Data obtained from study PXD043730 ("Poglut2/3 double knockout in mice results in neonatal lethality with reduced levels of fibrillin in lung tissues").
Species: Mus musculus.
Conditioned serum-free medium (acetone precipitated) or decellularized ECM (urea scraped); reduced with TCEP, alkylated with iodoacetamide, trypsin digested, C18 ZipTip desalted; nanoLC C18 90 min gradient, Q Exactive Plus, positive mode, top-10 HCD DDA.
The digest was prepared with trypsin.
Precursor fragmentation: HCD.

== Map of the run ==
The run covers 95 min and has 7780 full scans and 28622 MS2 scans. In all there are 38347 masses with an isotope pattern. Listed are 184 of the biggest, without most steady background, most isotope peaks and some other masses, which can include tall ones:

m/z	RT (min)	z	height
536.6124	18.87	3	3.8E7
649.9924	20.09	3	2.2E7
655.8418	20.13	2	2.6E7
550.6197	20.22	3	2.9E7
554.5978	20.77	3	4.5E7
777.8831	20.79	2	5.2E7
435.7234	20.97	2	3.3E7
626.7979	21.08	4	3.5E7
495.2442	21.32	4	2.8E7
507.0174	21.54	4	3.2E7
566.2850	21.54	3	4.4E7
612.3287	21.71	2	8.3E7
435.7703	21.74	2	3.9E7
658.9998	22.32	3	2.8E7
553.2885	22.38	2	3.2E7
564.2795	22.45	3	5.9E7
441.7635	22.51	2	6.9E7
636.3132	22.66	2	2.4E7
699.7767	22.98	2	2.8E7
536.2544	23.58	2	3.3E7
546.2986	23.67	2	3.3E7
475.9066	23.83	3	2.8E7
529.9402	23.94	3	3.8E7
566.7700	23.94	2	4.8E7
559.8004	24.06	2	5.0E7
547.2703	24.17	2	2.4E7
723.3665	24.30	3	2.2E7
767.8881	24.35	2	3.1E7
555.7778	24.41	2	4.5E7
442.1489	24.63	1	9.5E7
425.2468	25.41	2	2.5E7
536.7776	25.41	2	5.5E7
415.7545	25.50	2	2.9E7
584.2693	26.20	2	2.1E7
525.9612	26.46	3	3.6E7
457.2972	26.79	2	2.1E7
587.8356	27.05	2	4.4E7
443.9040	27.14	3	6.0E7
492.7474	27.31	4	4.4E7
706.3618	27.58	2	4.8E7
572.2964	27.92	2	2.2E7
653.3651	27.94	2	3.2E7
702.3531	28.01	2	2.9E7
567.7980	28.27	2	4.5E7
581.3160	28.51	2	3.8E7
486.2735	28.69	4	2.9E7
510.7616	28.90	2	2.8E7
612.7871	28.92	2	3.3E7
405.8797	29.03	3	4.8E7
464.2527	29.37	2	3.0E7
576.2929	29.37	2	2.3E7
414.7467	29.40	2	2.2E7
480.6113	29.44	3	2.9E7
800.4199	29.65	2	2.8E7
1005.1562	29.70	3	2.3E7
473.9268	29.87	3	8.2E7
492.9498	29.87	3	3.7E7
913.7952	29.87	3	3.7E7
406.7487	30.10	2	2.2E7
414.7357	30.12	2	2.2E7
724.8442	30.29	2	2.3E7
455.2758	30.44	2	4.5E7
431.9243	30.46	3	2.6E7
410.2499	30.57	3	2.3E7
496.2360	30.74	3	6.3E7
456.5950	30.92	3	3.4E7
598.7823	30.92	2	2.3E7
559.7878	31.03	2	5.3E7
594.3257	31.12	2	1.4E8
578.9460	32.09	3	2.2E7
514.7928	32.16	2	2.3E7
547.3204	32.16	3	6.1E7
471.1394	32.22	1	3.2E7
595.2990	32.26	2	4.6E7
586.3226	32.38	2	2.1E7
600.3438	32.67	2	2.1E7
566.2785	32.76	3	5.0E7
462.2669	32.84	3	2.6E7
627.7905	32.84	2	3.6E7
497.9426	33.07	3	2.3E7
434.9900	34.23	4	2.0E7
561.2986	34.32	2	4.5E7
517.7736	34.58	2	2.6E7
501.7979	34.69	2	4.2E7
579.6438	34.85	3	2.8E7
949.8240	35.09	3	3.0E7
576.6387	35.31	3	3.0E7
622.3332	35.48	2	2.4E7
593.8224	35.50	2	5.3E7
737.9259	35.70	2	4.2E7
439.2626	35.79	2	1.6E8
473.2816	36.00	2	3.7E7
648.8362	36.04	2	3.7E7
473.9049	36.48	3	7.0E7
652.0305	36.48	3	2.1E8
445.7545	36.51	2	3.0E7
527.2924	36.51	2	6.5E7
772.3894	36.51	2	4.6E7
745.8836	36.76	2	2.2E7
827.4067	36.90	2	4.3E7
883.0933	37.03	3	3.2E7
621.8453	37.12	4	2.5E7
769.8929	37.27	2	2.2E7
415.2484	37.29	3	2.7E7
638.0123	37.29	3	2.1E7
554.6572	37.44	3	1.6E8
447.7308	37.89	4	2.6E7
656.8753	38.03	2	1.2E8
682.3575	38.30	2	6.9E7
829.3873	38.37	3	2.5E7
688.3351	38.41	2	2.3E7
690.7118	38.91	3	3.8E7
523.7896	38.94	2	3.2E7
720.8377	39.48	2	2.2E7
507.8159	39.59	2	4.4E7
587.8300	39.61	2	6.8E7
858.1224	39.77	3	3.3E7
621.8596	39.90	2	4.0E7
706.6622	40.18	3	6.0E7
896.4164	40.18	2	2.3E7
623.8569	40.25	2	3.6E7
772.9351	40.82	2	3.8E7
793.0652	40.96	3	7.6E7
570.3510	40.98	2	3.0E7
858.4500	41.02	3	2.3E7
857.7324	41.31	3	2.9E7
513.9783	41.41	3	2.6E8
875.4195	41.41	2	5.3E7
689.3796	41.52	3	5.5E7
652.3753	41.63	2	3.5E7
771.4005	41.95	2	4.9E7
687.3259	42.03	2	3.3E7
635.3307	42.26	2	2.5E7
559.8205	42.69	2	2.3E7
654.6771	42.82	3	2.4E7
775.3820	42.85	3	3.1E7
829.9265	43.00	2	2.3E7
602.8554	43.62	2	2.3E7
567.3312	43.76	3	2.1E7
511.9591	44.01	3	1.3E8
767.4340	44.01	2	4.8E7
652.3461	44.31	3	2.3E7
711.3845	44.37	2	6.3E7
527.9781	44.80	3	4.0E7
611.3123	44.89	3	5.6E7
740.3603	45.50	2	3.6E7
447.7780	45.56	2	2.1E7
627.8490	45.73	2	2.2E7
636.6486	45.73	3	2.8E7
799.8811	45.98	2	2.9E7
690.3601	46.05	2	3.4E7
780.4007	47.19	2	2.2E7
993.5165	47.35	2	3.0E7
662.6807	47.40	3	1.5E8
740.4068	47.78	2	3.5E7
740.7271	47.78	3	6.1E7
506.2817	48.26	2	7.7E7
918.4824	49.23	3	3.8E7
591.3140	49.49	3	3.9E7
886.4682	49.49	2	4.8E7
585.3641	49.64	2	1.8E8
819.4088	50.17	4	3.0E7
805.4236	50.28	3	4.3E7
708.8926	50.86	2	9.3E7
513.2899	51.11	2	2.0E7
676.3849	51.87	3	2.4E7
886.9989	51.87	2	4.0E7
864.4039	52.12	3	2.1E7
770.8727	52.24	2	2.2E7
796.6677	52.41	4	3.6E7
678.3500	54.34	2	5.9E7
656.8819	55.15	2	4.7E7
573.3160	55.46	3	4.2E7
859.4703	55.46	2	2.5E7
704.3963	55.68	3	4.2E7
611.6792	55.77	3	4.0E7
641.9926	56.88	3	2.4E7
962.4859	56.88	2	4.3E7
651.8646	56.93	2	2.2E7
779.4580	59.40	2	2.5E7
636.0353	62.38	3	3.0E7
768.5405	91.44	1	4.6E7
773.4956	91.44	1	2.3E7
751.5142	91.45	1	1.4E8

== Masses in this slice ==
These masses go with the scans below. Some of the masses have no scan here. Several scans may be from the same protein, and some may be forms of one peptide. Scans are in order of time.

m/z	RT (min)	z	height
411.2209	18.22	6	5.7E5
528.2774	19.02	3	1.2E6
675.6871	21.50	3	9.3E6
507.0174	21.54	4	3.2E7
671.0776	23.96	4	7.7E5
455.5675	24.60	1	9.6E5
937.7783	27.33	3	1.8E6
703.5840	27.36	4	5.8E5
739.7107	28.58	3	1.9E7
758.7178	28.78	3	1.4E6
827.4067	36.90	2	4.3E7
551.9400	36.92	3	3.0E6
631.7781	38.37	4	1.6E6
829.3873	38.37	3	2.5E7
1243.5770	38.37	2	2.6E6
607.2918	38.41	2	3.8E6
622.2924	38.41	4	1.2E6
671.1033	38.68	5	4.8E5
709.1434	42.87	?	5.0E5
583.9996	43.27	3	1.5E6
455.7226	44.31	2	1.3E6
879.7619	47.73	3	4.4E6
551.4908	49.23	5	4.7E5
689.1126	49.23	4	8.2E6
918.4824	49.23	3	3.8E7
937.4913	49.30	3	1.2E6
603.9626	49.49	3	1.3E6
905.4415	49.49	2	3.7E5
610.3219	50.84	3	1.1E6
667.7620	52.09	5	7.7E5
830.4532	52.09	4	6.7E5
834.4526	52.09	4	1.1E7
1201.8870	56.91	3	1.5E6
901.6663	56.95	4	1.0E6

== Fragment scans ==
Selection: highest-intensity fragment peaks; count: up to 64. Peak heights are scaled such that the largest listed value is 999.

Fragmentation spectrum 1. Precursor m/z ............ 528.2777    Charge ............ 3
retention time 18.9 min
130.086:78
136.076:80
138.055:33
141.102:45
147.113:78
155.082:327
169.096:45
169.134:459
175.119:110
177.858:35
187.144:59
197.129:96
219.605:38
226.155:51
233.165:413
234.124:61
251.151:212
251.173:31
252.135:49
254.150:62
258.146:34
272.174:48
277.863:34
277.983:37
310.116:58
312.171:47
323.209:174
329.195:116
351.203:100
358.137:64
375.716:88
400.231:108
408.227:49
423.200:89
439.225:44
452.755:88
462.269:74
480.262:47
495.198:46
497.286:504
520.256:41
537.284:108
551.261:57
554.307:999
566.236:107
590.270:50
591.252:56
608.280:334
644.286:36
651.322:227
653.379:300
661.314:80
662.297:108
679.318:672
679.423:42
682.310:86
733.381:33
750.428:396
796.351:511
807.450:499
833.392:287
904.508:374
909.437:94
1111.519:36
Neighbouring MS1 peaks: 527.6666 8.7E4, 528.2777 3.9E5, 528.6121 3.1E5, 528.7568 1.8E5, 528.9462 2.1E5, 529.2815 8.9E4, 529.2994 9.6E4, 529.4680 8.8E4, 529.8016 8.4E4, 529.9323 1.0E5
Annotated peaks:
141.102  int(AP-CO)
155.082  int(PG)
169.096  int(AP)
169.134  int(PV-CO)
175.119  y(1)+
197.129  int(PV)
251.151  b(2)+
252.135  int(PGP)
254.150  int(GPV)
272.174  y(2)+
310.116  int(HGD)
312.171  y(3)-NH3+
329.195  y(3)+
351.203  int(PGPV)
358.137  int(GDQG)
375.716  y(8)++
400.231  y(4)+
408.227  int(PGPVG)
423.200  b(4)+
452.755  y(10)++
480.262  y(5)-NH3+
497.286  y(5)+
537.284  y(6)-NH3+
551.261  b(5)+
554.307  y(6)+
590.270  b(6)-H2O+
591.252  b(6)-NH3+
608.280  b(6)+
651.322  a(7)+
653.379  y(7)+
661.314  b(7)-H2O+
662.297  b(7)-NH3+
679.318  b(7)+
750.428  y(8)+
807.450  y(9)+
833.392  b(9)+
904.508  y(10)+
ID: LHGDQGAPGPVGPAGPR, 0.99
Protein: Collagen alpha-2(I) chain (Col1a2, Q01149)

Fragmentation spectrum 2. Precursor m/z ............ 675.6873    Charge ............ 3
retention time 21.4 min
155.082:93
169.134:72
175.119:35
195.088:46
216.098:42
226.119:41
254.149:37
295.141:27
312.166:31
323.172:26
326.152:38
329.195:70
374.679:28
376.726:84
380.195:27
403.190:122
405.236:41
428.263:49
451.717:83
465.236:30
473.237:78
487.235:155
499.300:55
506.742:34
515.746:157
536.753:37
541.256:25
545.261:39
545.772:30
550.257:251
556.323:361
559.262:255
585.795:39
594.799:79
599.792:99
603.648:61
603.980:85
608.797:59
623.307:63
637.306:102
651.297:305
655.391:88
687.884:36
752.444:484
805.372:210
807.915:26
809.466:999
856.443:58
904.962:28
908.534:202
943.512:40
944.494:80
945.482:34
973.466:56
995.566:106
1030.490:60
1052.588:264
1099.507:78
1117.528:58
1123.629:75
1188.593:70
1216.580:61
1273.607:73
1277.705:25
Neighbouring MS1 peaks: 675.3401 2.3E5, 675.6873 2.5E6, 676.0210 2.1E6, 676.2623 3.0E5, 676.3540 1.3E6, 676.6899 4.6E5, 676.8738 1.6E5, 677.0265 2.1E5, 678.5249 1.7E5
Annotated peaks:
155.082  int(PG)
175.119  y(1)+
195.088  b(2)+
216.098  int(AGS)
226.119  int(GPA)
254.149  int(VGP)
312.166  y(3)-NH3+
323.172  int(PGPA)
326.152  b(6)++
329.195  y(3)+
374.679  b(7)++
376.726  y(8)++
380.195  int(PGPAG)
403.190  b(8)++
405.236  y(9)++
428.263  y(4)+
451.717  b(9)++
465.236  b(4)+
487.235  b(10)++
499.300  y(5)+
506.742  b(11)-H2O++
515.746  b(11)++
550.257  b(12)-H2O++
556.323  y(6)+
559.262  b(12)++
599.792  b(13)-H2O++
608.797  b(13)++
623.307  a(6)+
637.306  b(14)++
651.297  b(6)+
655.391  y(7)+
687.884  y(16)++
752.444  y(8)+
805.372  b(8)+
809.466  y(9)+
908.534  y(10)+
944.494  y(21)++
973.466  b(10)+
995.566  y(11)+
1030.490  b(11)+
1052.588  y(12)+
1099.507  b(12)-H2O+
1123.629  y(13)+
1188.593  a(13)+
1216.580  b(13)+
1273.607  b(14)+
1277.705  y(15)+
ID: HGNRGEPGPAGSVGPVGAVGPR, 0.99
Protein: Collagen alpha-2(I) chain (Col1a2, Q01149)

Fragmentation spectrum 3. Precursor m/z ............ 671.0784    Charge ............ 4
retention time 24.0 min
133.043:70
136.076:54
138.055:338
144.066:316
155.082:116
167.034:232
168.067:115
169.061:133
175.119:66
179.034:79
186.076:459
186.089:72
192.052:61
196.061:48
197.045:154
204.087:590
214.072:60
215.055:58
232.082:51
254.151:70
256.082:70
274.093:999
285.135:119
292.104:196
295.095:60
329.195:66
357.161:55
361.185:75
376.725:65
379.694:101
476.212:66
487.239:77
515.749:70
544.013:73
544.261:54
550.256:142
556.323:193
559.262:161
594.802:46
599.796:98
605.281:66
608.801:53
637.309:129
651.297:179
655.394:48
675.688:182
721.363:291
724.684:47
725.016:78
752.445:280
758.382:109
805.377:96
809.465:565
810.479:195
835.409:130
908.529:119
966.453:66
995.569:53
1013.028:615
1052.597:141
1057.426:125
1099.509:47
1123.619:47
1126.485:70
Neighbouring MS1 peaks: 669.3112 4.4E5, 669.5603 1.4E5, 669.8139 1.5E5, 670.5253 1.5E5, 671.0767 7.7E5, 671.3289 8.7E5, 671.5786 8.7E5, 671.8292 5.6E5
Annotated peaks:
138.055  oxonium HexNAc fragment
144.066  oxonium HexNAc fragment
155.082  int(PG)
168.067  oxonium HexNAc-2H2O
175.119  y(1)+
186.076  oxonium HexNAc-H2O
204.087  oxonium HexNAc
254.151  int(VGP)
274.093  oxonium NeuAc-H2O
292.104  oxonium NeuAc
329.195  y(3)+
376.725  y(8)++
487.239  b(10)++
515.749  b(11)++
550.256  b(12)-H2O++
556.323  y(6)+
559.262  b(12)++
599.796  b(13)-H2O++
608.801  b(13)++
637.309  b(14)++
651.297  b(6)+
655.394  y(7)+
675.688  Y0+++
752.445  y(8)+
805.377  b(8)+
809.465  y(9)+
908.529  y(10)+
995.569  y(11)+
1013.028  Y0++
1052.597  y(12)+
1099.509  b(12)-H2O+
1123.619  y(13)+
ID: HGNRGEPGPAGS[Glycan:O-HexNAc1Hex1NeuAc1]VGPVGAVGPR, 0.90
Protein: Collagen alpha-2(I) chain (Col1a2, Q01149)

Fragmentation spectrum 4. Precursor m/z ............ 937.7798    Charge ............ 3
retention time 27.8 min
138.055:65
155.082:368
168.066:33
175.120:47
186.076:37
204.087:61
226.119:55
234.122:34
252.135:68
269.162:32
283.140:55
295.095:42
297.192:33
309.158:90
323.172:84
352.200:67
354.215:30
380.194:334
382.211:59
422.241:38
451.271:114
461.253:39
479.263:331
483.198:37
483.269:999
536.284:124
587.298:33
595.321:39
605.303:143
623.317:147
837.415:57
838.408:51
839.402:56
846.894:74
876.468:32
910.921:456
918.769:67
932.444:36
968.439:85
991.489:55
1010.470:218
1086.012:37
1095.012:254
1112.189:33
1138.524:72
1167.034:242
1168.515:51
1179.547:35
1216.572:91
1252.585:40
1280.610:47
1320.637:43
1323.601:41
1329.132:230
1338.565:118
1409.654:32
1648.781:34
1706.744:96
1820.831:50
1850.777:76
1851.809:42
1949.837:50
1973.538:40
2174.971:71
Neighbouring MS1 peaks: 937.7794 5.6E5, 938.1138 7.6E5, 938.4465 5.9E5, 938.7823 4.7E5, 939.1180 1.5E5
Annotated peaks:
155.082  b(2)+
175.120  y(1)+
226.119  int(PGA)
234.122  b(3)-H2O+
252.135  b(3)+
283.140  int(GAPG)
309.158  b(4)+
323.172  int(PPGA)
352.200  a(5)+
380.194  b(5)+
382.211  int(PGAVG)
422.241  int(PPGAV)
451.271  a(6)+
461.253  b(6)-H2O+
479.263  b(6)+
483.269  y(5)+
536.284  b(7)+
595.321  a(8)+
605.303  b(8)-H2O+
623.317  b(8)+
839.402  y(9)+
846.894  y(18)++
876.468  b(11)+
910.921  y(20)++
918.769  y(31)+++
968.439  y(21)++
991.489  b(12)+
1010.470  y(11)+
1086.012  y(24)-H2O++
1095.012  y(24)++
1138.524  y(25)++
1167.034  y(26)++
1280.610  y(29)++
1329.132  y(30)++
1409.654  y(15)+
1820.831  y(20)+
ID: GPPGAVGSPGVN[Deamidated]GAPGEAGRDGNPGSDGPPGR, 0.98
Protein: Collagen alpha-2(I) chain (Col1a2, Q01149)

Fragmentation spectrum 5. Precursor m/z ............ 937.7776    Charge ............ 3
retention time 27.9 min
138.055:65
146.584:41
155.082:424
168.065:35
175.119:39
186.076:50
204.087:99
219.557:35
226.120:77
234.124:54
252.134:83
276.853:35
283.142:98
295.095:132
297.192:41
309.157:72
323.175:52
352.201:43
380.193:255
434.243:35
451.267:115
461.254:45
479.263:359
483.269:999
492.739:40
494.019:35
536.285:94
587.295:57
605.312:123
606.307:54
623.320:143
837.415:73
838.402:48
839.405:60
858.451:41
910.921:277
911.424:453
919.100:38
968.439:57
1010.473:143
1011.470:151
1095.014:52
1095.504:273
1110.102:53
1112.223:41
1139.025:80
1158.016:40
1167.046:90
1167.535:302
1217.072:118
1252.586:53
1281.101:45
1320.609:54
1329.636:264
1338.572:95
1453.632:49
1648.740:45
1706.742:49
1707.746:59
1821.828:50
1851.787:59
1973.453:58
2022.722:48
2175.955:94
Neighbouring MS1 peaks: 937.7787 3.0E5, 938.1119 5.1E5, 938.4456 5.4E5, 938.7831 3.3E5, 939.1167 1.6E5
Annotated peaks:
155.082  b(2)+
175.119  y(1)+
226.120  int(PGA)
234.124  b(3)-H2O+
252.134  b(3)+
283.142  int(GAPG)
309.157  b(4)+
323.175  int(PPGA)
352.201  a(5)+
380.193  b(5)+
451.267  a(6)+
461.254  b(6)-H2O+
479.263  b(6)+
483.269  y(5)+
536.285  b(7)+
605.312  b(8)-H2O+
623.320  b(8)+
839.405  y(9)+
858.451  b(11)-H2O+
910.921  y(20)++
911.424  y(20)++ M+1
968.439  y(21)++
1010.473  y(11)+
1011.470  y(11)+ M+1
1095.014  y(24)++
1158.016  y(26)-H2O++
1167.046  y(26)++
1320.609  y(14)-H2O+
ID: GPPGAVGSPGVN[Deamidated]GAPGEAGRDGNPGSDGPPGR, 0.40
Protein: Collagen alpha-2(I) chain (Col1a2, Q01149), if the peptide is right

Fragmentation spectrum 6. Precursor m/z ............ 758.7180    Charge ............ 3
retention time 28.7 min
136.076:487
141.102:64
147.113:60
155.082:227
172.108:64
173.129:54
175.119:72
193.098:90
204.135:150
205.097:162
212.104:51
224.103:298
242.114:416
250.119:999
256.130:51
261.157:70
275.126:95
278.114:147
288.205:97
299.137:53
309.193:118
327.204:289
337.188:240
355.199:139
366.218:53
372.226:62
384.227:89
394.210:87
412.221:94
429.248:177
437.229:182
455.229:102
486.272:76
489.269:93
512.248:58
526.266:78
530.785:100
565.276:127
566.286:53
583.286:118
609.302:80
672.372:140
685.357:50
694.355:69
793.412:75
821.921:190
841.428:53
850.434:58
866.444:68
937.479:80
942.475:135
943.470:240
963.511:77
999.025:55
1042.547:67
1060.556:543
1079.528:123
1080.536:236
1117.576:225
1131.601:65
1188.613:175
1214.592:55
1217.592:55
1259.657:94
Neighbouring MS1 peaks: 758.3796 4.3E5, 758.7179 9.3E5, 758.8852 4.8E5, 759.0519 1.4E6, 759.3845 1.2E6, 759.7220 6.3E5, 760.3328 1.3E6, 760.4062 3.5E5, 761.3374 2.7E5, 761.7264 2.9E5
Annotated peaks:
136.076  imm(Y)
147.113  y(1)+
155.082  int(PG)
204.135  y(2)+
224.103  int(PGS-H2O)
242.114  int(PGS)
250.119  a(2)+
256.130  int(GPT)
278.114  b(2)+
355.199  y(4)-NH3+
372.226  y(4)+
412.221  y(5)-NH3+
429.248  y(5)+
455.229  int(PTGAAG)
530.785  y(12)++
672.372  y(8)+
685.357  y(17)-H2O++
694.355  y(17)++
793.412  y(19)++
821.921  y(20)++
963.511  y(11)+
999.025  y(24)++
1042.547  y(12)-H2O+
1060.556  y(12)+
1080.536  y(25)++
1131.601  y(13)+
1188.613  y(14)+
1214.592  b(14)+
1259.657  y(15)+
ID: [Carbamidomethyl]-GYPGSIGPTGAAGAPGPHGSVGPAGK, 0.85
Protein: Collagen alpha-2(I) chain (Col1a2, Q01149)

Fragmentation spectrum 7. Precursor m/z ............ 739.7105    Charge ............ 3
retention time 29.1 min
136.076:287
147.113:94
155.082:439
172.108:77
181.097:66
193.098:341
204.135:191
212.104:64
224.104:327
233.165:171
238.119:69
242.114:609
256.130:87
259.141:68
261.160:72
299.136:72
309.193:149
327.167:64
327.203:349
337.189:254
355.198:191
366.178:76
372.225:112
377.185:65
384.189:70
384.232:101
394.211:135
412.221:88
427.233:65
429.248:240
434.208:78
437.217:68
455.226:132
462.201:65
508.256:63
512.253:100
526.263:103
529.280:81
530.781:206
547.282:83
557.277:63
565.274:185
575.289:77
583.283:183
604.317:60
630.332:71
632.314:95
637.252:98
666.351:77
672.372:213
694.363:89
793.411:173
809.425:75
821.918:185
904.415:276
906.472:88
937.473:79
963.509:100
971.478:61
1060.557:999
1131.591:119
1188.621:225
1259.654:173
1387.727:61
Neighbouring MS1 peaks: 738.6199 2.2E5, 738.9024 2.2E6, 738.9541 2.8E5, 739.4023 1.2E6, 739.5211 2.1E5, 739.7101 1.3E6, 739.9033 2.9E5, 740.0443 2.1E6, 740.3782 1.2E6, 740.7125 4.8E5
Compared with scan 6, this peptide measures about 57.02 Da lighter. Shared peaks include scan 6's y(12)+, y(12)++, y(13)+, y(14)+, y(15)+, y(17)++, y(19)++ and y(20)++.
Annotated peaks:
136.076  imm(Y)
147.113  y(1)+
155.082  int(PG)
193.098  a(2)+
204.135  y(2)+
224.104  int(PGS-H2O)
238.119  int(GPT-H2O)
242.114  int(PGS)
256.130  int(GPT)
327.167  int(PTGA)
355.198  y(4)-NH3+
372.225  y(4)+
412.221  y(5)-NH3+
429.248  y(5)+
434.208  a(5)+
455.226  int(PTGAAG)
462.201  b(5)+
530.781  y(12)++
557.277  b(6)-H2O+
575.289  b(6)+
630.332  y(15)++
632.314  b(7)+
666.351  y(24)+++
672.372  y(8)+
694.363  y(17)++
793.411  y(19)++
809.425  y(9)+
821.918  y(20)++
906.472  y(10)+
963.509  y(11)+
1060.557  y(12)+
1131.591  y(13)+
1188.621  y(14)+
1259.654  y(15)+
1387.727  y(17)+
ID: GYPGSIGPTGAAGAPGPHGSVGPAGK, 0.99
Protein: Collagen alpha-2(I) chain (Col1a2, Q01149)

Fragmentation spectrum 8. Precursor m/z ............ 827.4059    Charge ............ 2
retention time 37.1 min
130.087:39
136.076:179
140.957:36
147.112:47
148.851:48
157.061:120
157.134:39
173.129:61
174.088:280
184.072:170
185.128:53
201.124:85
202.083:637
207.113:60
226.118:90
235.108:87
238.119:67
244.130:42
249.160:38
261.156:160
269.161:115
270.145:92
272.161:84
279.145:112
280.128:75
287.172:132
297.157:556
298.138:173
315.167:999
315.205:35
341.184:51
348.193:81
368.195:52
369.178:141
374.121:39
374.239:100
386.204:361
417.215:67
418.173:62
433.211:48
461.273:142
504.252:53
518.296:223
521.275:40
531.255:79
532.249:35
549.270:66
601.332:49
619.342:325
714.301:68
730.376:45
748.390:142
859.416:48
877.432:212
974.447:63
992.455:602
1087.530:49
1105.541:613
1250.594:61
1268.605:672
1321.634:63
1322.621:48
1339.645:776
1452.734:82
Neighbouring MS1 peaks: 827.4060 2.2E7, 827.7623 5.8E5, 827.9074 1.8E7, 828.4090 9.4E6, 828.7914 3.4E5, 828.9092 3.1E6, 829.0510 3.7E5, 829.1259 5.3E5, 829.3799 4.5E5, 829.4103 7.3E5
Annotated peaks:
130.087  y(1)-NH3+
136.076  imm(Y)
147.112  y(1)+
157.134  int(IA-CO)
173.129  int(SI-CO)
174.088  a(2)+
184.072  b(2)-H2O+
185.128  int(IA)
201.124  int(SI)
202.083  b(2)+
207.113  int(AY-CO)
235.108  int(AY)
244.130  y(2)-NH3+
261.156  y(2)+
272.161  int(SIA)
287.172  a(3)+
297.157  b(3)-H2O+
298.138  b(3)-NH3+
315.167  b(3)+
348.193  int(IAY)
368.195  b(4)-H2O+
369.178  b(4)-NH3+
374.121  int(DEE)
374.239  y(3)+
386.204  b(4)+
461.273  y(4)+
518.296  y(5)+
521.275  a(5)+
531.255  b(5)-H2O+
549.270  b(5)+
601.332  y(6)-H2O+
619.342  y(6)+
730.376  y(7)-H2O+
748.390  y(7)+
859.416  y(8)-H2O+
877.432  y(8)+
974.447  y(9)-H2O+
992.455  y(9)+
1087.530  y(10)-H2O+
1105.541  y(10)+
1250.594  y(11)-H2O+
1268.605  y(11)+
1321.634  y(12)-H2O+
1322.621  y(12)-NH3+
1339.645  y(12)+
1452.734  y(13)+
ID: NSIAYLDEETGSLNK, 0.99
Protein: Collagen alpha-2(I) chain (Col1a2, Q01149)

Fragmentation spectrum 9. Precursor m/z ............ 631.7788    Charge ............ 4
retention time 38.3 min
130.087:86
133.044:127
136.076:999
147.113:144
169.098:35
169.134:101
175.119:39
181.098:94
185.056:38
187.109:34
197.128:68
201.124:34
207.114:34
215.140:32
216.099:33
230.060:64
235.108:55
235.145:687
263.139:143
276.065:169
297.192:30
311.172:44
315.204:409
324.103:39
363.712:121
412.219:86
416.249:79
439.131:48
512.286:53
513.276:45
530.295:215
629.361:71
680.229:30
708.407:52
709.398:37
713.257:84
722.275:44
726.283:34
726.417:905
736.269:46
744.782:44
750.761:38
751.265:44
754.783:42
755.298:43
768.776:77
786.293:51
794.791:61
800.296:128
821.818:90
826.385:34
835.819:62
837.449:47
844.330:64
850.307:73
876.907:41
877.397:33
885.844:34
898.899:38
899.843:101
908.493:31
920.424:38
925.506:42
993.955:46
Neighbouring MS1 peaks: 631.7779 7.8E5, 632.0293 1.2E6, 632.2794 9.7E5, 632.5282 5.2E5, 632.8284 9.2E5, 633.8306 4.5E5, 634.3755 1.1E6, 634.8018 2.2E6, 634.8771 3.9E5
Annotated peaks:
130.087  y(1)-NH3+
133.044  imm(C(cam))
136.076  imm(Y)
147.113  y(1)+
169.098  int(PA)
169.134  int(PV-CO)
197.128  int(PV)
201.124  y(2)-NH3+
207.114  int(FS-CO)
216.099  int(NT)
235.108  int(FS)
235.145  a(2)+
263.139  b(2)+
276.065  int(C[Carbamidomethyl]D)
297.192  y(3)-H2O+
311.172  int(PVN)
315.204  y(3)+
324.103  int(YC[Carbamidomethyl])
363.712  y(7)++
412.219  int(PVNT)
416.249  y(4)+
439.131  int(YC[Carbamidomethyl]D)
512.286  y(5)-H2O+
513.276  y(5)-NH3+
530.295  y(5)+
629.361  y(6)+
708.407  y(7)-H2O+
709.398  y(7)-NH3+
726.417  y(7)+
826.385  y(15)++
837.449  y(8)-NH3+
876.907  y(16)++
908.493  y(9)-NH3+
920.424  y(17)++
925.506  y(9)+
993.955  y(18)++
ID: VYC[Carbamidomethyl]DFSTGETC[Carbamidomethyl]IQAQPVNTPAK, carrying a calcium ion in place of two protons (+37.947 Da) at an undetermined site, 0.90
Protein: Collagen alpha-2(I) chain (Col1a2, Q01149)

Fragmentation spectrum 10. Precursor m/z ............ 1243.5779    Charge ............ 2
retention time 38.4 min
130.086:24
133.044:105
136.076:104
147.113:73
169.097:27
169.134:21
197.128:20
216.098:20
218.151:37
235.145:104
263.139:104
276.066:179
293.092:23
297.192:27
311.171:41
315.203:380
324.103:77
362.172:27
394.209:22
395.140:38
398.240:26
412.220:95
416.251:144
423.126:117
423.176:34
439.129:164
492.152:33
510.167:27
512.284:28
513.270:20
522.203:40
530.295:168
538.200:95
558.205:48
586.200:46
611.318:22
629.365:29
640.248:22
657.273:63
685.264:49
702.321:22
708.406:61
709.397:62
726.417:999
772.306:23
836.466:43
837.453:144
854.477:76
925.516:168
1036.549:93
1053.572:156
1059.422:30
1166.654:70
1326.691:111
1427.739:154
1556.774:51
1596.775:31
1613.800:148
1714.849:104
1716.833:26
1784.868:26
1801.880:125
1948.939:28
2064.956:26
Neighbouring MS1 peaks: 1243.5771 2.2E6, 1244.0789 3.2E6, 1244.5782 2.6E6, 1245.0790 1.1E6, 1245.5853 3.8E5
Relative to scan 9, the neutral mass is about 37.94 Da lighter. The peaks in common include scan 9's b(2)+, y(1)+, y(3)+, y(4)+, y(5)+, y(6)+, y(7)+ and y(9)+.
Annotated peaks:
130.086  y(1)-NH3+
133.044  imm(C(cam))
136.076  imm(Y)
147.113  y(1)+
169.097  int(PA)
169.134  int(PV-CO)
197.128  int(PV)
216.098  int(NT)
218.151  y(2)+
235.145  a(2)+
263.139  b(2)+
276.066  int(C[Carbamidomethyl]D)
297.192  y(3)-H2O+
311.171  int(PVN)
315.203  y(3)+
324.103  int(YC[Carbamidomethyl])
398.240  y(4)-H2O+
412.220  int(PVNT)
416.251  y(4)+
423.176  b(3)+
439.129  int(YC[Carbamidomethyl]D)
510.167  int(C[Carbamidomethyl]DFS)
512.284  y(5)-H2O+
513.270  y(5)-NH3+
530.295  y(5)+
538.200  b(4)+
586.200  int(YC[Carbamidomethyl]DF)
629.365  y(6)+
657.273  a(5)+
685.264  b(5)+
708.406  y(7)-H2O+
709.397  y(7)-NH3+
726.417  y(7)+
772.306  b(6)+
836.466  y(8)-H2O+
837.453  y(8)-NH3+
854.477  y(8)+
925.516  y(9)+
1036.549  y(10)-NH3+
1053.572  y(10)+
1059.422  b(9)+
1166.654  y(11)+
1326.691  y(12)+
1427.739  y(13)+
1556.774  y(14)+
1596.775  y(15)-NH3+
1613.800  y(15)+
1714.849  y(16)+
1784.868  y(17)-NH3+
1801.880  y(17)+
1948.939  y(18)+
ID: VYC[Carbamidomethyl]DFSTGETC[Carbamidomethyl]IQAQPVNTPAK, 0.99
Protein: Collagen alpha-2(I) chain (Col1a2, Q01149)

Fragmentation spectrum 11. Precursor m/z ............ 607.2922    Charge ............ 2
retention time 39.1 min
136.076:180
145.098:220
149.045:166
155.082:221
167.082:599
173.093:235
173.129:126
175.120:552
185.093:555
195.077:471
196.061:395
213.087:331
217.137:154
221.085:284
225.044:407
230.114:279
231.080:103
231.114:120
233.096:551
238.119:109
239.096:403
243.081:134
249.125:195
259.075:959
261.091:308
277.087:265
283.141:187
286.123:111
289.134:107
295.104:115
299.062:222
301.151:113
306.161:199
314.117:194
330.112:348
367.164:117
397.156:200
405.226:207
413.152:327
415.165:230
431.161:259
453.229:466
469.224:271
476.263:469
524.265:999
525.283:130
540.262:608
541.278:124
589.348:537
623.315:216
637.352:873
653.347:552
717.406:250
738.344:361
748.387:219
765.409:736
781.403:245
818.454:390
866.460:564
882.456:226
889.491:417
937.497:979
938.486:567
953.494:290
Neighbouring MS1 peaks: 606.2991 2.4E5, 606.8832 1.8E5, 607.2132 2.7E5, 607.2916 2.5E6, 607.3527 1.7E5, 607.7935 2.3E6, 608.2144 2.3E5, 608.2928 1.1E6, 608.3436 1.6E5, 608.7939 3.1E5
Annotated peaks:
175.120  y(1)+
213.087  b(2)-CH4SO+
259.075  b(2)-H2O+
277.087  b(2)+
283.141  int(ATQ-H2O)
289.134  y(2)-NH3+
301.151  int(ATQ)
306.161  y(2)+
330.112  b(3)-H2O+
431.161  b(4)-H2O+
453.229  y(3)+
524.265  y(4)+
637.352  y(5)+
748.387  y(6)-NH3+
765.409  y(6)+
866.460  y(7)+
937.497  y(8)+
ID: EM[Oxidation]ATQLAFMR, 0.99
Protein: Collagen alpha-2(I) chain (Col1a2, Q01149)

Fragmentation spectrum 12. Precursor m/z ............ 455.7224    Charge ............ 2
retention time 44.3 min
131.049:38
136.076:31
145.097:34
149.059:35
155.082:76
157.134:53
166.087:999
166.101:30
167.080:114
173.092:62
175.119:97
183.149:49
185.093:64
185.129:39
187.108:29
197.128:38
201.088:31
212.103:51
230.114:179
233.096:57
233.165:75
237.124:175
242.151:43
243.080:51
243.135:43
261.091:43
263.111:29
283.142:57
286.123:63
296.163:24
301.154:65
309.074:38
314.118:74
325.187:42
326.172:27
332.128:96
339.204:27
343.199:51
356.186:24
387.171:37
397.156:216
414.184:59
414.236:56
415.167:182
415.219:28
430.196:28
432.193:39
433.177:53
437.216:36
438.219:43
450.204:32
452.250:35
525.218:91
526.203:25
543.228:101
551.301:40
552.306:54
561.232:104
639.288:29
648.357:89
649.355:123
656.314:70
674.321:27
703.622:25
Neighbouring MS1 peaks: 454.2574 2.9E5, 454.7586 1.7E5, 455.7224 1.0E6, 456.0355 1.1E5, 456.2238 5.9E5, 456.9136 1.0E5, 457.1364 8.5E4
Annotated peaks:
145.097  int(AT-CO)
155.082  int(AT-H2O)
157.134  int(LA-CO)
166.087  y(1)+
173.092  int(AT)
185.129  int(LA)
212.103  int(TQ-H2O)
230.114  int(TQ)
233.096  a(2)+
237.124  y(2)+
242.151  int(QL)
243.080  b(2)-H2O+
261.091  b(2)+
283.142  int(ATQ-H2O)
301.154  int(ATQ)
314.118  b(3)-H2O+
325.187  int(TQL-H2O)
332.128  b(3)+
343.199  int(TQL)
414.236  int(ATQL)
415.167  b(4)-H2O+
432.193  int(MATQ)
433.177  b(4)+
543.228  b(5)-H2O+
561.232  b(5)+
656.314  b(6)-H2O+
674.321  b(6)+
ID: EMATQLAF, 0.99
Protein: Collagen alpha-2(I) chain (Col1a2, Q01149)

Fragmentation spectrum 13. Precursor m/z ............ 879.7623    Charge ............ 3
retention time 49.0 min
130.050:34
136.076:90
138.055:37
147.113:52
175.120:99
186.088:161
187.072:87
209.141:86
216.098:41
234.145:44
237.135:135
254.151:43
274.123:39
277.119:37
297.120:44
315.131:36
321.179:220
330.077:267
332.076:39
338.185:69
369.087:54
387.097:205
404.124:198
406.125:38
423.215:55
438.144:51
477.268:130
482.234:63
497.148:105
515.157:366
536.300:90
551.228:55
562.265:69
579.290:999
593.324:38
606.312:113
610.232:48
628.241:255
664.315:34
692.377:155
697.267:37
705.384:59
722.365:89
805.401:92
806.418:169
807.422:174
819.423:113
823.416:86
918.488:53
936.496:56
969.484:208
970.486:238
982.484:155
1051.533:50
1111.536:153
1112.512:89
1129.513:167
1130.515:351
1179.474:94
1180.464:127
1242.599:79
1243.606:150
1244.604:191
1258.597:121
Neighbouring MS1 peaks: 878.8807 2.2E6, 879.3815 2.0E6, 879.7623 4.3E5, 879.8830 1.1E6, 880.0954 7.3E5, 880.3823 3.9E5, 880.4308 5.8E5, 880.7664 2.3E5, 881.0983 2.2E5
Annotated peaks:
136.076  imm(Y)
147.113  y(1)+
209.141  a(2)+
234.145  y(2)+
237.135  b(2)+
321.179  y(3)+
423.215  b(3)+
477.268  y(5)+
536.300  b(4)+
593.324  b(5)+
606.312  y(6)+
705.384  y(7)+
722.365  b(6)+
805.401  b(7)-H2O+
819.423  y(8)+
823.416  b(7)+
918.488  b(8)-H2O+
936.496  b(8)+
982.484  y(9)+
1111.536  y(10)+
1258.597  y(11)+
ID: HVWLGETINGGSQFEYNVEGVSSK, 0.99
Protein: Collagen alpha-2(I) chain (Col1a2, Q01149)

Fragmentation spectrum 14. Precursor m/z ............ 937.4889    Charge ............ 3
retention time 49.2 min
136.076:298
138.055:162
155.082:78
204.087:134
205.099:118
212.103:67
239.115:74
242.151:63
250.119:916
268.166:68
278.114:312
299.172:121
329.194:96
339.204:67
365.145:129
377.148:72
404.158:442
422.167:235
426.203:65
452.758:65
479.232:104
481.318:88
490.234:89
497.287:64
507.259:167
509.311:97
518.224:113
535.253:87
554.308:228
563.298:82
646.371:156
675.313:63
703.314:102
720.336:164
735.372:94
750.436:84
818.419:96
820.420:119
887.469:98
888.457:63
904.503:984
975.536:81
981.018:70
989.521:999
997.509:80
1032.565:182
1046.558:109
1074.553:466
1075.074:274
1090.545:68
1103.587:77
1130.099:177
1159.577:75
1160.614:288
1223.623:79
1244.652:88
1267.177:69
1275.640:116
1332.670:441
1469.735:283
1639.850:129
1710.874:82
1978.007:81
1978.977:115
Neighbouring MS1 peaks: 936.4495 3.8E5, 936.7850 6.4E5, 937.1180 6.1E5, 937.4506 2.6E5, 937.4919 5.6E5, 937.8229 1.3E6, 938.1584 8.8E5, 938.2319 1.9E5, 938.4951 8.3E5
Compared with scan 1, this peptide measures about 1227.63 Da heavier. The peaks in common include that scan's y(3)+, y(5)+, y(6)+, y(8)+, y(10)+ and y(10)++. Moved by the same mass, divided by the ion's charge: that scan's y(8)++ to 989.521 (y(22)++ here).
Annotated peaks:
136.076  imm(Y)
155.082  int(PG)
242.151  int(LQ)
250.119  a(2)+
268.166  int(GLP)
278.114  b(2)+
299.172  int(GLQ)
329.194  y(3)+
339.204  int(PGLA)
365.145  b(3)+
404.158  b(4)-H2O+
422.167  b(4)+
452.758  y(10)++
497.287  y(5)+
507.259  a(5)+
509.311  int(PGLAGL)
535.253  b(5)+
554.308  y(6)+
703.314  b(7)-NH3+
720.336  b(7)+
735.372  y(16)++
750.436  y(8)+
820.420  y(18)++
887.469  y(10)-NH3+
904.503  y(10)+
975.536  y(11)+
981.018  y(22)-NH3++
989.521  y(22)++
1032.565  y(12)+
1074.553  y(24)++
1130.099  y(25)-NH3++
1160.614  y(13)+
1267.177  y(28)++
1275.640  y(14)+
1332.670  y(15)+
1469.735  y(16)+
1639.850  y(18)+
1710.874  y(19)+
1978.007  y(22)+
ID: [Carbamidomethyl]-GYSGLQGLPGLAGLHGDQGAPGPVGPAGPR, 0.65
Protein: Collagen alpha-2(I) chain (Col1a2, Q01149), if the peptide is right

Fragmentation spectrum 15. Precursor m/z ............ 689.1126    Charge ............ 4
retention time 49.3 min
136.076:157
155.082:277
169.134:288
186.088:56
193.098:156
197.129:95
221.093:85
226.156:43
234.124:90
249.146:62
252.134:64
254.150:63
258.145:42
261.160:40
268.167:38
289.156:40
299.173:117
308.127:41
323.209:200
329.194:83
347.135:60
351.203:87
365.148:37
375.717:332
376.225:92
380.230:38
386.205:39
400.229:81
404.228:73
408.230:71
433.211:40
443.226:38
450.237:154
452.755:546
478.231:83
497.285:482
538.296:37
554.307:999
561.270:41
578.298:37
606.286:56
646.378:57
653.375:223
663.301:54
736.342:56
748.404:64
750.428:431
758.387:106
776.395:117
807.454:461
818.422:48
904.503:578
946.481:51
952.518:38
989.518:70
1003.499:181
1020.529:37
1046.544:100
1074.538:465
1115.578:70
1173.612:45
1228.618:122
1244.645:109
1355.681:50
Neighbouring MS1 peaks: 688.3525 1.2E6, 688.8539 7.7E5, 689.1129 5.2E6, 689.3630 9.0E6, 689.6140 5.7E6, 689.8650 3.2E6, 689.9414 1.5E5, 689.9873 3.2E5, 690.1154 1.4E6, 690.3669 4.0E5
Against scan 1, the neutral mass is about 1170.61 Da heavier. The peaks in common include that scan's y(5)+, y(6)+, y(7)+, y(8)+, y(8)++, y(9)+, y(10)+ and y(10)++.
Annotated peaks:
136.076  imm(Y)
155.082  int(PG)
169.134  int(PV-CO)
186.088  int(QG)
193.098  a(2)+
197.129  int(PV)
221.093  b(2)+
249.146  y(5)++
252.134  int(PGP)
254.150  int(GPV)
258.145  int(SGL)
268.167  int(GLP)
299.173  int(GLQ)
308.127  b(3)+
329.194  y(3)+
347.135  b(4)-H2O+
351.203  int(PGPV)
365.148  b(4)+
375.717  y(8)++
386.205  int(SGLQ)
400.229  y(4)+
404.228  y(9)++
450.237  a(5)+
452.755  y(10)++
478.231  b(5)+
497.285  y(5)+
554.307  y(6)+
578.298  a(6)+
606.286  b(6)+
653.375  y(7)+
748.404  a(8)+
750.428  y(8)+
758.387  b(8)-H2O+
776.395  b(8)+
807.454  y(9)+
904.503  y(10)+
989.518  y(22)++
ID: GYSGLQGLPGLAGLHGDQGAPGPVGPAGPR, 0.99
Protein: Collagen alpha-2(I) chain (Col1a2, Q01149)

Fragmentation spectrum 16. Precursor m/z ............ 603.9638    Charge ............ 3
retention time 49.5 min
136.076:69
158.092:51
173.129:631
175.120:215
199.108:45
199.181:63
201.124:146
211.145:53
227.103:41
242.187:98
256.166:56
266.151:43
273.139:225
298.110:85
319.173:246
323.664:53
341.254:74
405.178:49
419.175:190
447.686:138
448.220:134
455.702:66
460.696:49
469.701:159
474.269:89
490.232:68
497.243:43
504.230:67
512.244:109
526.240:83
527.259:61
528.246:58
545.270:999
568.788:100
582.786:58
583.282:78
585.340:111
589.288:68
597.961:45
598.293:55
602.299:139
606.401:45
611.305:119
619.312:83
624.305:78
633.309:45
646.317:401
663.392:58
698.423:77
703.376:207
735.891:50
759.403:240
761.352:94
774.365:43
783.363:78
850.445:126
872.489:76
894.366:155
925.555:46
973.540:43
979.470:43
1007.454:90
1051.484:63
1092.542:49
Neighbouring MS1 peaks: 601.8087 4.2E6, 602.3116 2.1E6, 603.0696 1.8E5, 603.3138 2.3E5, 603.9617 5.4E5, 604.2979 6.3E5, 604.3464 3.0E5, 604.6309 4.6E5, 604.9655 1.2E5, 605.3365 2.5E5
Annotated peaks:
158.092  y(1)-NH3+
173.129  a(2)+
175.120  y(1)+
199.108  int(TP)
201.124  b(2)+
227.103  int(PE)
273.139  y(5)++
319.173  y(3)+
323.664  y(6)++
448.220  y(4)+
527.259  y(5)-H2O+
528.246  y(5)-NH3+
545.270  y(5)+
597.961  precursor-H2O+++
598.293  precursor-NH3+++
646.317  y(6)+
759.403  y(7)+
872.489  y(8)+
973.540  y(9)+
1051.484  b(9)+
ID: SLNNQIETLLTPEGSR with a calcium ion in place of two protons (+37.947 Da) (unlocalised), 0.90
Protein: Collagen alpha-2(I) chain (Col1a2, Q01149)

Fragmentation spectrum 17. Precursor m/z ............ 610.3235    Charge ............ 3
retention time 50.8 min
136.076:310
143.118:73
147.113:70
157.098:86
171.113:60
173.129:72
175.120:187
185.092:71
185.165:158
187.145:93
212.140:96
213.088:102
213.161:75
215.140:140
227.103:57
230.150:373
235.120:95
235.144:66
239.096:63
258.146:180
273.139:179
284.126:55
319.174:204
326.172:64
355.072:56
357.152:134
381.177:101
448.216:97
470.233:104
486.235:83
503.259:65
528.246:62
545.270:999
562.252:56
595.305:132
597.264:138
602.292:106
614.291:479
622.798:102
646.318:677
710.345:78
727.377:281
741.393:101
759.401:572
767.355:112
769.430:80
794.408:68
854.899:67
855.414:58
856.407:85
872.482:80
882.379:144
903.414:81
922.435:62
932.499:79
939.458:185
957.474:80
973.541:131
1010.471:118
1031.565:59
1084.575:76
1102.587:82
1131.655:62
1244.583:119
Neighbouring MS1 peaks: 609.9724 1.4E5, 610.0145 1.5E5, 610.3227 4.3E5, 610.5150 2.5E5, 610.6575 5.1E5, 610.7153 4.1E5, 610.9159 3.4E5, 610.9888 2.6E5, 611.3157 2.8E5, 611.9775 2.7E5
Compared with scan 16, the neutral mass is about 19.08 Da heavier. Recurring here: scan 16's y(3)+, y(4)+, y(5)+, y(5)++, y(6)+, y(7)+, y(8)+ and y(9)+.
Annotated peaks:
175.120  y(1)+
187.145  int(TL-CO)
215.140  int(TL)
227.103  int(PE)
230.150  a(2)+
258.146  b(2)+
273.139  y(5)++
284.126  int(PEG)
319.174  y(3)+
357.152  int(NNQ)
448.216  y(4)+
486.235  b(4)+
528.246  y(5)-NH3+
545.270  y(5)+
597.264  b(5)-NH3+
614.291  b(5)+
646.318  y(6)+
710.345  b(6)-NH3+
727.377  b(6)+
741.393  y(7)-H2O+
759.401  y(7)+
872.482  y(8)+
939.458  b(8)-H2O+
957.474  b(8)+
973.541  y(9)+
1084.575  y(10)-H2O+
1102.587  y(10)+
ID: [Carbamidomethyl]-SLNNQIETLLTPEGSR, 0.60
Protein: Collagen alpha-2(I) chain (Col1a2, Q01149), if the peptide is right

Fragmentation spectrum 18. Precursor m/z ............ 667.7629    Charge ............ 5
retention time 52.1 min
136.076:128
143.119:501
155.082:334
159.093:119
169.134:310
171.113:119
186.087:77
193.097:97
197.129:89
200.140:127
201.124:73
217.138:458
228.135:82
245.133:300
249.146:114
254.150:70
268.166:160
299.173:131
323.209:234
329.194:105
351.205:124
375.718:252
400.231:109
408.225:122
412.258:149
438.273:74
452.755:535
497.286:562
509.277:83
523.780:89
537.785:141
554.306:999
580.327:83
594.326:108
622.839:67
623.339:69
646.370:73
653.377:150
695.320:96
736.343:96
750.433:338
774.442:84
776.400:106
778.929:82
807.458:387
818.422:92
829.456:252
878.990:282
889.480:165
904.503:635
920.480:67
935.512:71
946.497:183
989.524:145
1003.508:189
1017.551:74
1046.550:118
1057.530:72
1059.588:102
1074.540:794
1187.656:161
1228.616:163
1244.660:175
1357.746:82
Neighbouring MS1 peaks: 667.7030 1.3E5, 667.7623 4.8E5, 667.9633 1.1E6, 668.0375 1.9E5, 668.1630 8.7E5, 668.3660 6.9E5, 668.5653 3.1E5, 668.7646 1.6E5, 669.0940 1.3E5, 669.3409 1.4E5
Annotated peaks: none made
ID: no reliable match

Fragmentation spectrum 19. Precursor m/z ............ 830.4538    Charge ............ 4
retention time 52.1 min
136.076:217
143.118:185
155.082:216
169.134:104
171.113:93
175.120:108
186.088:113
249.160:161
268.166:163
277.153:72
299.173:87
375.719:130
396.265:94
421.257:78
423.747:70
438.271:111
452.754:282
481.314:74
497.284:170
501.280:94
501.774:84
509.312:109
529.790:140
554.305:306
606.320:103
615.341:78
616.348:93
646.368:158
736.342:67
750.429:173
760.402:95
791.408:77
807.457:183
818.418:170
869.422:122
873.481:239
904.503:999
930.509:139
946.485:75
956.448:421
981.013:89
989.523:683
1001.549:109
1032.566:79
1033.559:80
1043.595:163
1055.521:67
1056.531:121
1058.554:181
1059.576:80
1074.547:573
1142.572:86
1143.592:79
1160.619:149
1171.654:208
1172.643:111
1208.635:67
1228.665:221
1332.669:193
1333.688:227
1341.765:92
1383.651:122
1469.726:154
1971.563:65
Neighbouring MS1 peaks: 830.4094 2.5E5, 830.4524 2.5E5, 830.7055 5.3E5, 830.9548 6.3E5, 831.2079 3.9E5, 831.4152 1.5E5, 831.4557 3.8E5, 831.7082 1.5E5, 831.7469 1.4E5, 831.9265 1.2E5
Relative to scan 15, the neutral mass is about 565.36 Da heavier. Recurring here: that scan's y(5)+, y(6)+, y(8)+, y(8)++, y(9)+, y(10)+, y(10)++ and y(22)++. Shifted by that mass: that scan's b(3)+ to 873.481 (b(9)+ here), b(4)+ to 930.509 (b(10)+ here), b(5)+ to 1043.595 (b(11)+ here), b(6)+ to 1171.654 (b(12)+ here), b(8)+ to 1341.765 (b(14)+ here).
Annotated peaks:
136.076  imm(Y)
143.118  a(2)+
155.082  int(PG)
171.113  b(2)+
175.120  y(1)+
186.088  int(QG)
268.166  b(3)+
299.173  int(GLQ)
375.719  y(8)++
396.265  int(PGLK)
438.271  b(5)+
452.754  y(10)++
497.284  y(5)+
509.312  int(PGLAGL)
554.305  y(6)+
606.320  b(13)-NH3++
616.348  int(PGLKGY)
750.429  y(8)+
807.457  y(9)+
873.481  b(9)+
904.503  y(10)+
930.509  b(10)+
981.013  y(22)-NH3++
989.523  y(22)++
1032.566  y(12)+
1043.595  b(11)+
1143.592  y(13)-NH3+
1160.619  y(13)+
1171.654  b(12)+
1172.643  b(25)++
1228.665  b(13)+
1332.669  y(15)+
1341.765  b(14)+
1469.726  y(16)+
ID: GLPGLKGYSGLQGLPGLAGLHGDQGAPGPVGPAGPR, 0.99
Protein: Collagen alpha-2(I) chain (Col1a2, Q01149)
Probably mixed in: LYGPSSVSFADDFVR [z=2] - b(2)+ 277.153, y(3)+ 421.257, y(7)+ 869.422, y(8)+ 956.448, y(9)+ 1055.521, y(13)+ 1383.651

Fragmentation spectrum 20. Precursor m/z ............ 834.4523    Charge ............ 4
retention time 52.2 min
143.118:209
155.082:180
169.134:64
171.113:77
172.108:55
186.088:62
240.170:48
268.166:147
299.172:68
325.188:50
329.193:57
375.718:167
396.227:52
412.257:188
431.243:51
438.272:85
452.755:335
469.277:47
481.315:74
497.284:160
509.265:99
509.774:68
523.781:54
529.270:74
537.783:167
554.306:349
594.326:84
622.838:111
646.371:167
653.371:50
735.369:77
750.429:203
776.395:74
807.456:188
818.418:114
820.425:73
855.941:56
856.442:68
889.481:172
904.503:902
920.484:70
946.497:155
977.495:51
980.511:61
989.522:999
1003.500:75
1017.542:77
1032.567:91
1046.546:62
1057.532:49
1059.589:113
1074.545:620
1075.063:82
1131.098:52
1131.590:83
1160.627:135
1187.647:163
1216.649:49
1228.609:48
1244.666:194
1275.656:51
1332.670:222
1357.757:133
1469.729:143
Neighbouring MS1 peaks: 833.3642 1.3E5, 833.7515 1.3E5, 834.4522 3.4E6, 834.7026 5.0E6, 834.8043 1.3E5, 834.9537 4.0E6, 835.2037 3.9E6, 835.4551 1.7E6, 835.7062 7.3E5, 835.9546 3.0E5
Annotated peaks: none made
ID: unidentified

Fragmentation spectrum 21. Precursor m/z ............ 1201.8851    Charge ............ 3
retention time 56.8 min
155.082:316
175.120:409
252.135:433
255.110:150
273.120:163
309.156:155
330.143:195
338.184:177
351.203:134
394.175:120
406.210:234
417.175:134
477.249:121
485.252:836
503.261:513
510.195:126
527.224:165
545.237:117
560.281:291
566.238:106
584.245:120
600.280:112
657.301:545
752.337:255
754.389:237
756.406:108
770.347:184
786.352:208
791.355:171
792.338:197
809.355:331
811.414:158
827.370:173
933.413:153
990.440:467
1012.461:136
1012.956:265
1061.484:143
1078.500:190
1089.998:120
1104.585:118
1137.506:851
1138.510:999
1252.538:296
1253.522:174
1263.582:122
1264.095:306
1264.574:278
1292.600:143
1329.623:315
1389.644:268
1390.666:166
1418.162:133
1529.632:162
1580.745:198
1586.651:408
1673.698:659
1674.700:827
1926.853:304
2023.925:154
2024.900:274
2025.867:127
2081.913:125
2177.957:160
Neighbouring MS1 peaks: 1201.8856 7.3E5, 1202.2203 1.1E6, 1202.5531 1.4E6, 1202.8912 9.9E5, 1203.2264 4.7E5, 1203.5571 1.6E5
Annotated peaks:
155.082  int(GP)
175.120  y(1)+
252.135  int(GPP)
255.110  b(3)-H2O+
273.120  b(3)+
309.156  int(GPPG)
330.143  b(4)+
338.184  y(2)+
351.203  int(PPGV)
406.210  int(PGPPG)
417.175  b(5)+
477.249  int(PAGPPG)
485.252  y(3)+
503.261  int(PPGPPG)
527.224  b(6)-H2O+
545.237  b(6)+
584.245  b(7)-H2O+
600.280  y(4)+
657.301  y(5)+
752.337  b(9)-H2O+
770.347  b(9)+
786.352  y(6)+
809.355  b(10)-H2O+
827.370  b(10)+
933.413  y(7)+
990.440  y(8)+
1012.461  y(19)++
1012.956  y(19)++ M+1
1061.484  b(13)-NH3+
1078.500  b(13)+
1137.506  y(9)+
1138.510  y(9)+ M+1
1252.538  y(10)+
1263.582  y(25)++
1264.095  y(25)++ M+1
1329.623  b(16)+
1529.632  y(13)+
1580.745  b(19)+
1586.651  y(14)+
1673.698  y(15)+
1674.700  y(15)+ M+1
1926.853  y(18)+
2177.957  y(21)+
ID: GSQGSQGPAGPPGPPGPPGPPGVSGGGYDFGFEGDFYR, 0.99
Protein: Collagen alpha-2(I) chain (Col1a2, Q01149)

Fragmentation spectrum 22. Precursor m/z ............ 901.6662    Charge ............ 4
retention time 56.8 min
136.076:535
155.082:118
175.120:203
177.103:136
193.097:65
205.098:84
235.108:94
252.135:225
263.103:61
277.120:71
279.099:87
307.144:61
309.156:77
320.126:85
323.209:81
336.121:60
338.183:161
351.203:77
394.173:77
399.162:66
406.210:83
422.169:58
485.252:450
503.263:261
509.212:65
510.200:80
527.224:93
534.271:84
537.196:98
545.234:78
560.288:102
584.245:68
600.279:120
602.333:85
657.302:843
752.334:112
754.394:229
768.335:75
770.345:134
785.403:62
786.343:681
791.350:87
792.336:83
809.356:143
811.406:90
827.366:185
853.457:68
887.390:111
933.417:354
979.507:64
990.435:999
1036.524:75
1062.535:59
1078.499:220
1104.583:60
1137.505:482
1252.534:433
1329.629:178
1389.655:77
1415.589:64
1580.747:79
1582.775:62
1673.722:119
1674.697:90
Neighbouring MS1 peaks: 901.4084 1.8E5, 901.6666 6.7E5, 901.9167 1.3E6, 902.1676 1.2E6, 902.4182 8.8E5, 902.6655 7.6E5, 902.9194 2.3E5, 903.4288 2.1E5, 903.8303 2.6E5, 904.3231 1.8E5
The same neutral mass as scan 21, at another charge and at about the same time. The peaks in common include scan 21's y(3)+, y(4)+, y(5)+, y(6)+, y(7)+, y(8)+, y(9)+ and y(10)+.
Annotated peaks:
136.076  imm(Y)
155.082  int(GP)
175.120  y(1)+
177.103  int(FG-CO)
205.098  int(FG)
235.108  int(DF-CO)
252.135  int(GPP)
263.103  int(DF)
277.120  int(FE)
279.099  int(YD)
309.156  int(GPPG)
320.126  int(DFG)
336.121  int(GYD)
338.183  y(2)+
351.203  int(PPGV)
399.162  b(5)-H2O+
406.210  int(PGPPG)
485.252  y(3)+
503.263  int(PPGPPG)
527.224  b(6)-H2O+
545.234  b(6)+
584.245  b(7)-H2O+
600.279  y(4)+
657.302  y(5)+
752.334  b(9)-H2O+
768.335  y(6)-H2O+
770.345  b(9)+
786.343  y(6)+
809.356  b(10)-H2O+
827.366  b(10)+
933.417  y(7)+
990.435  y(8)+
1078.499  b(13)+
1137.505  y(9)+
1252.534  y(10)+
1329.629  b(16)+
1415.589  y(11)+
1580.747  b(19)+
ID: GSQGSQGPAGPPGPPGPPGPPGVSGGGYDFGFEGDFYR, 0.90
Protein: Collagen alpha-2(I) chain (Col1a2, Q01149)

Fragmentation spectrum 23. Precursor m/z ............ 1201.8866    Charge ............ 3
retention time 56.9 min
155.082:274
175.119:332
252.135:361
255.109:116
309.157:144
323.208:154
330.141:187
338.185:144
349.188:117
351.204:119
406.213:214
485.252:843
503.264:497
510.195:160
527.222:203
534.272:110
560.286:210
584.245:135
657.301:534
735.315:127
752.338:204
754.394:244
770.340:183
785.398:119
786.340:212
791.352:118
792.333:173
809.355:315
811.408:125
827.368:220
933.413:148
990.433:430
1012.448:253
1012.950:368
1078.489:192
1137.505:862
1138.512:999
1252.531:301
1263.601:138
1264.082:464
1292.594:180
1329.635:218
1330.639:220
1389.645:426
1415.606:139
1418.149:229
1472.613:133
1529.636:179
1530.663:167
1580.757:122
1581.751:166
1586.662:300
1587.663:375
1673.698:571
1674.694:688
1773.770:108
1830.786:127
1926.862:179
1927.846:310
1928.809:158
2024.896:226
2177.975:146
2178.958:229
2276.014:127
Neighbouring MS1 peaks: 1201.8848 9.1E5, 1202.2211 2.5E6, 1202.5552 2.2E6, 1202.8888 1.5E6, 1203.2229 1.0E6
The same neutral mass as scan 22, in a different charge state and at about the same time. Recurring here: that scan's y(3)+, y(5)+, y(6)+, y(7)+, y(8)+, y(9)+, y(10)+ and y(11)+.
Annotated peaks:
155.082  int(GP)
175.119  y(1)+
252.135  int(GPP)
255.109  b(3)-H2O+
309.157  int(GPPG)
330.141  b(4)+
338.185  y(2)+
349.188  int(PPGP)
351.204  int(PPGV)
406.213  int(PGPPG)
485.252  y(3)+
503.264  int(PPGPPG)
527.222  b(6)-H2O+
584.245  b(7)-H2O+
657.301  y(5)+
752.338  b(9)-H2O+
770.340  b(9)+
786.340  y(6)+
809.355  b(10)-H2O+
827.368  b(10)+
933.413  y(7)+
990.433  y(8)+
1012.448  y(19)++
1012.950  y(19)++ M+1
1078.489  b(13)+
1137.505  y(9)+
1138.512  y(9)+ M+1
1252.531  y(10)+
1329.635  b(16)+
1330.639  b(16)+ M+1
1415.606  y(11)+
1472.613  y(12)+
1529.636  y(13)+
1580.757  b(19)+
1581.751  b(19)+ M+1
1586.662  y(14)+
1587.663  y(14)+ M+1
1673.698  y(15)+
1674.694  y(15)+ M+1
2177.975  y(21)+
ID: GSQGSQGPAGPPGPPGPPGPPGVSGGGYDFGFEGDFYR, 0.99
Protein: Collagen alpha-2(I) chain (Col1a2, Q01149)

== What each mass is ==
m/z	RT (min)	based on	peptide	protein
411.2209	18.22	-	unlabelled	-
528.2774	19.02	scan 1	LHGDQGAPGPVGPAGPR	Col1a2
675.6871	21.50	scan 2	HGNRGEPGPAGSVGPVGAVGPR	Col1a2
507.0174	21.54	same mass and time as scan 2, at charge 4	HGNRGEPGPAGSVGPVGAVGPR	Col1a2
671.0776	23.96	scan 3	HGNRGEPGPAGS[Glycan:O-HexNAc1Hex1NeuAc1]VGPVGAVGPR	Col1a2
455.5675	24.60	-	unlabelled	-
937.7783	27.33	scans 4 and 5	GPPGAVGSPGVN[Deamidated]GAPGEAGRDGNPGSDGPPGR	Col1a2
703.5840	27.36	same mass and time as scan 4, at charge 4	GPPGAVGSPGVN[Deamidated]GAPGEAGRDGNPGSDGPPGR	Col1a2
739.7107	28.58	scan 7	GYPGSIGPTGAAGAPGPHGSVGPAGK	Col1a2
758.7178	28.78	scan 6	[Carbamidomethyl]-GYPGSIGPTGAAGAPGPHGSVGPAGK	Col1a2
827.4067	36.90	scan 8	NSIAYLDEETGSLNK	Col1a2
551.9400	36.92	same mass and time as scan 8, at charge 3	NSIAYLDEETGSLNK	Col1a2
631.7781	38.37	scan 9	VYC[Carbamidomethyl]DFSTGETC[Carbamidomethyl]IQAQPVNTPAK + a calcium ion in place of two protons (+37.947 Da) (site open)	Col1a2
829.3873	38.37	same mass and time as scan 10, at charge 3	VYC[Carbamidomethyl]DFSTGETC[Carbamidomethyl]IQAQPVNTPAK	Col1a2
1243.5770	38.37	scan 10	VYC[Carbamidomethyl]DFSTGETC[Carbamidomethyl]IQAQPVNTPAK	Col1a2
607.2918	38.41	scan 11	EM[Oxidation]ATQLAFMR	Col1a2
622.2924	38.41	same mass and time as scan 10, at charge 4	VYC[Carbamidomethyl]DFSTGETC[Carbamidomethyl]IQAQPVNTPAK	Col1a2
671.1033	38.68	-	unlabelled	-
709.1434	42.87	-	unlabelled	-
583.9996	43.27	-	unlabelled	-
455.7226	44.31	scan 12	EMATQLAF	Col1a2
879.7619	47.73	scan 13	HVWLGETINGGSQFEYNVEGVSSK	Col1a2
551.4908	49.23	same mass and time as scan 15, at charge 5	GYSGLQGLPGLAGLHGDQGAPGPVGPAGPR	Col1a2
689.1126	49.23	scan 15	GYSGLQGLPGLAGLHGDQGAPGPVGPAGPR	Col1a2
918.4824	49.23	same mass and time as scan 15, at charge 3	GYSGLQGLPGLAGLHGDQGAPGPVGPAGPR	Col1a2
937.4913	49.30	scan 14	[Carbamidomethyl]-GYSGLQGLPGLAGLHGDQGAPGPVGPAGPR (uncertain)	Col1a2, if the peptide is right
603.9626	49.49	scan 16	SLNNQIETLLTPEGSR and a calcium ion in place of two protons (+37.947 Da), position not fixed by the fragments	Col1a2
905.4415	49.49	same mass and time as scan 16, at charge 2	SLNNQIETLLTPEGSR and a calcium ion in place of two protons (+37.947 Da), position not fixed by the fragments	Col1a2
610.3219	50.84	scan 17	[Carbamidomethyl]-SLNNQIETLLTPEGSR (uncertain)	Col1a2, if the peptide is right
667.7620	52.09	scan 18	unlabelled	-
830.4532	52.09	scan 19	GLPGLKGYSGLQGLPGLAGLHGDQGAPGPVGPAGPR	Col1a2
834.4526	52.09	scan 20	unlabelled	-
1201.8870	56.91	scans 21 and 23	GSQGSQGPAGPPGPPGPPGPPGVSGGGYDFGFEGDFYR	Col1a2
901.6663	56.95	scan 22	GSQGSQGPAGPPGPPGPPGPPGVSGGGYDFGFEGDFYR	Col1a2

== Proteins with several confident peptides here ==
- Scans 1, 2, 3, 4, 6, 7, 8, 9, 10, 11, 12, 13, 15, 16, 19, 21, 22 and 23: 13 peptides of Collagen alpha-2(I) chain (Col1a2, Q01149). These scans cover residues 913-944, 955-1002, 1024-1059, 1087-1124, 1147-1162, 1199-1220, 1231-1264 and 1280-1294 of its 1372 residues. Scans 5, 14 and 17 may belong here too.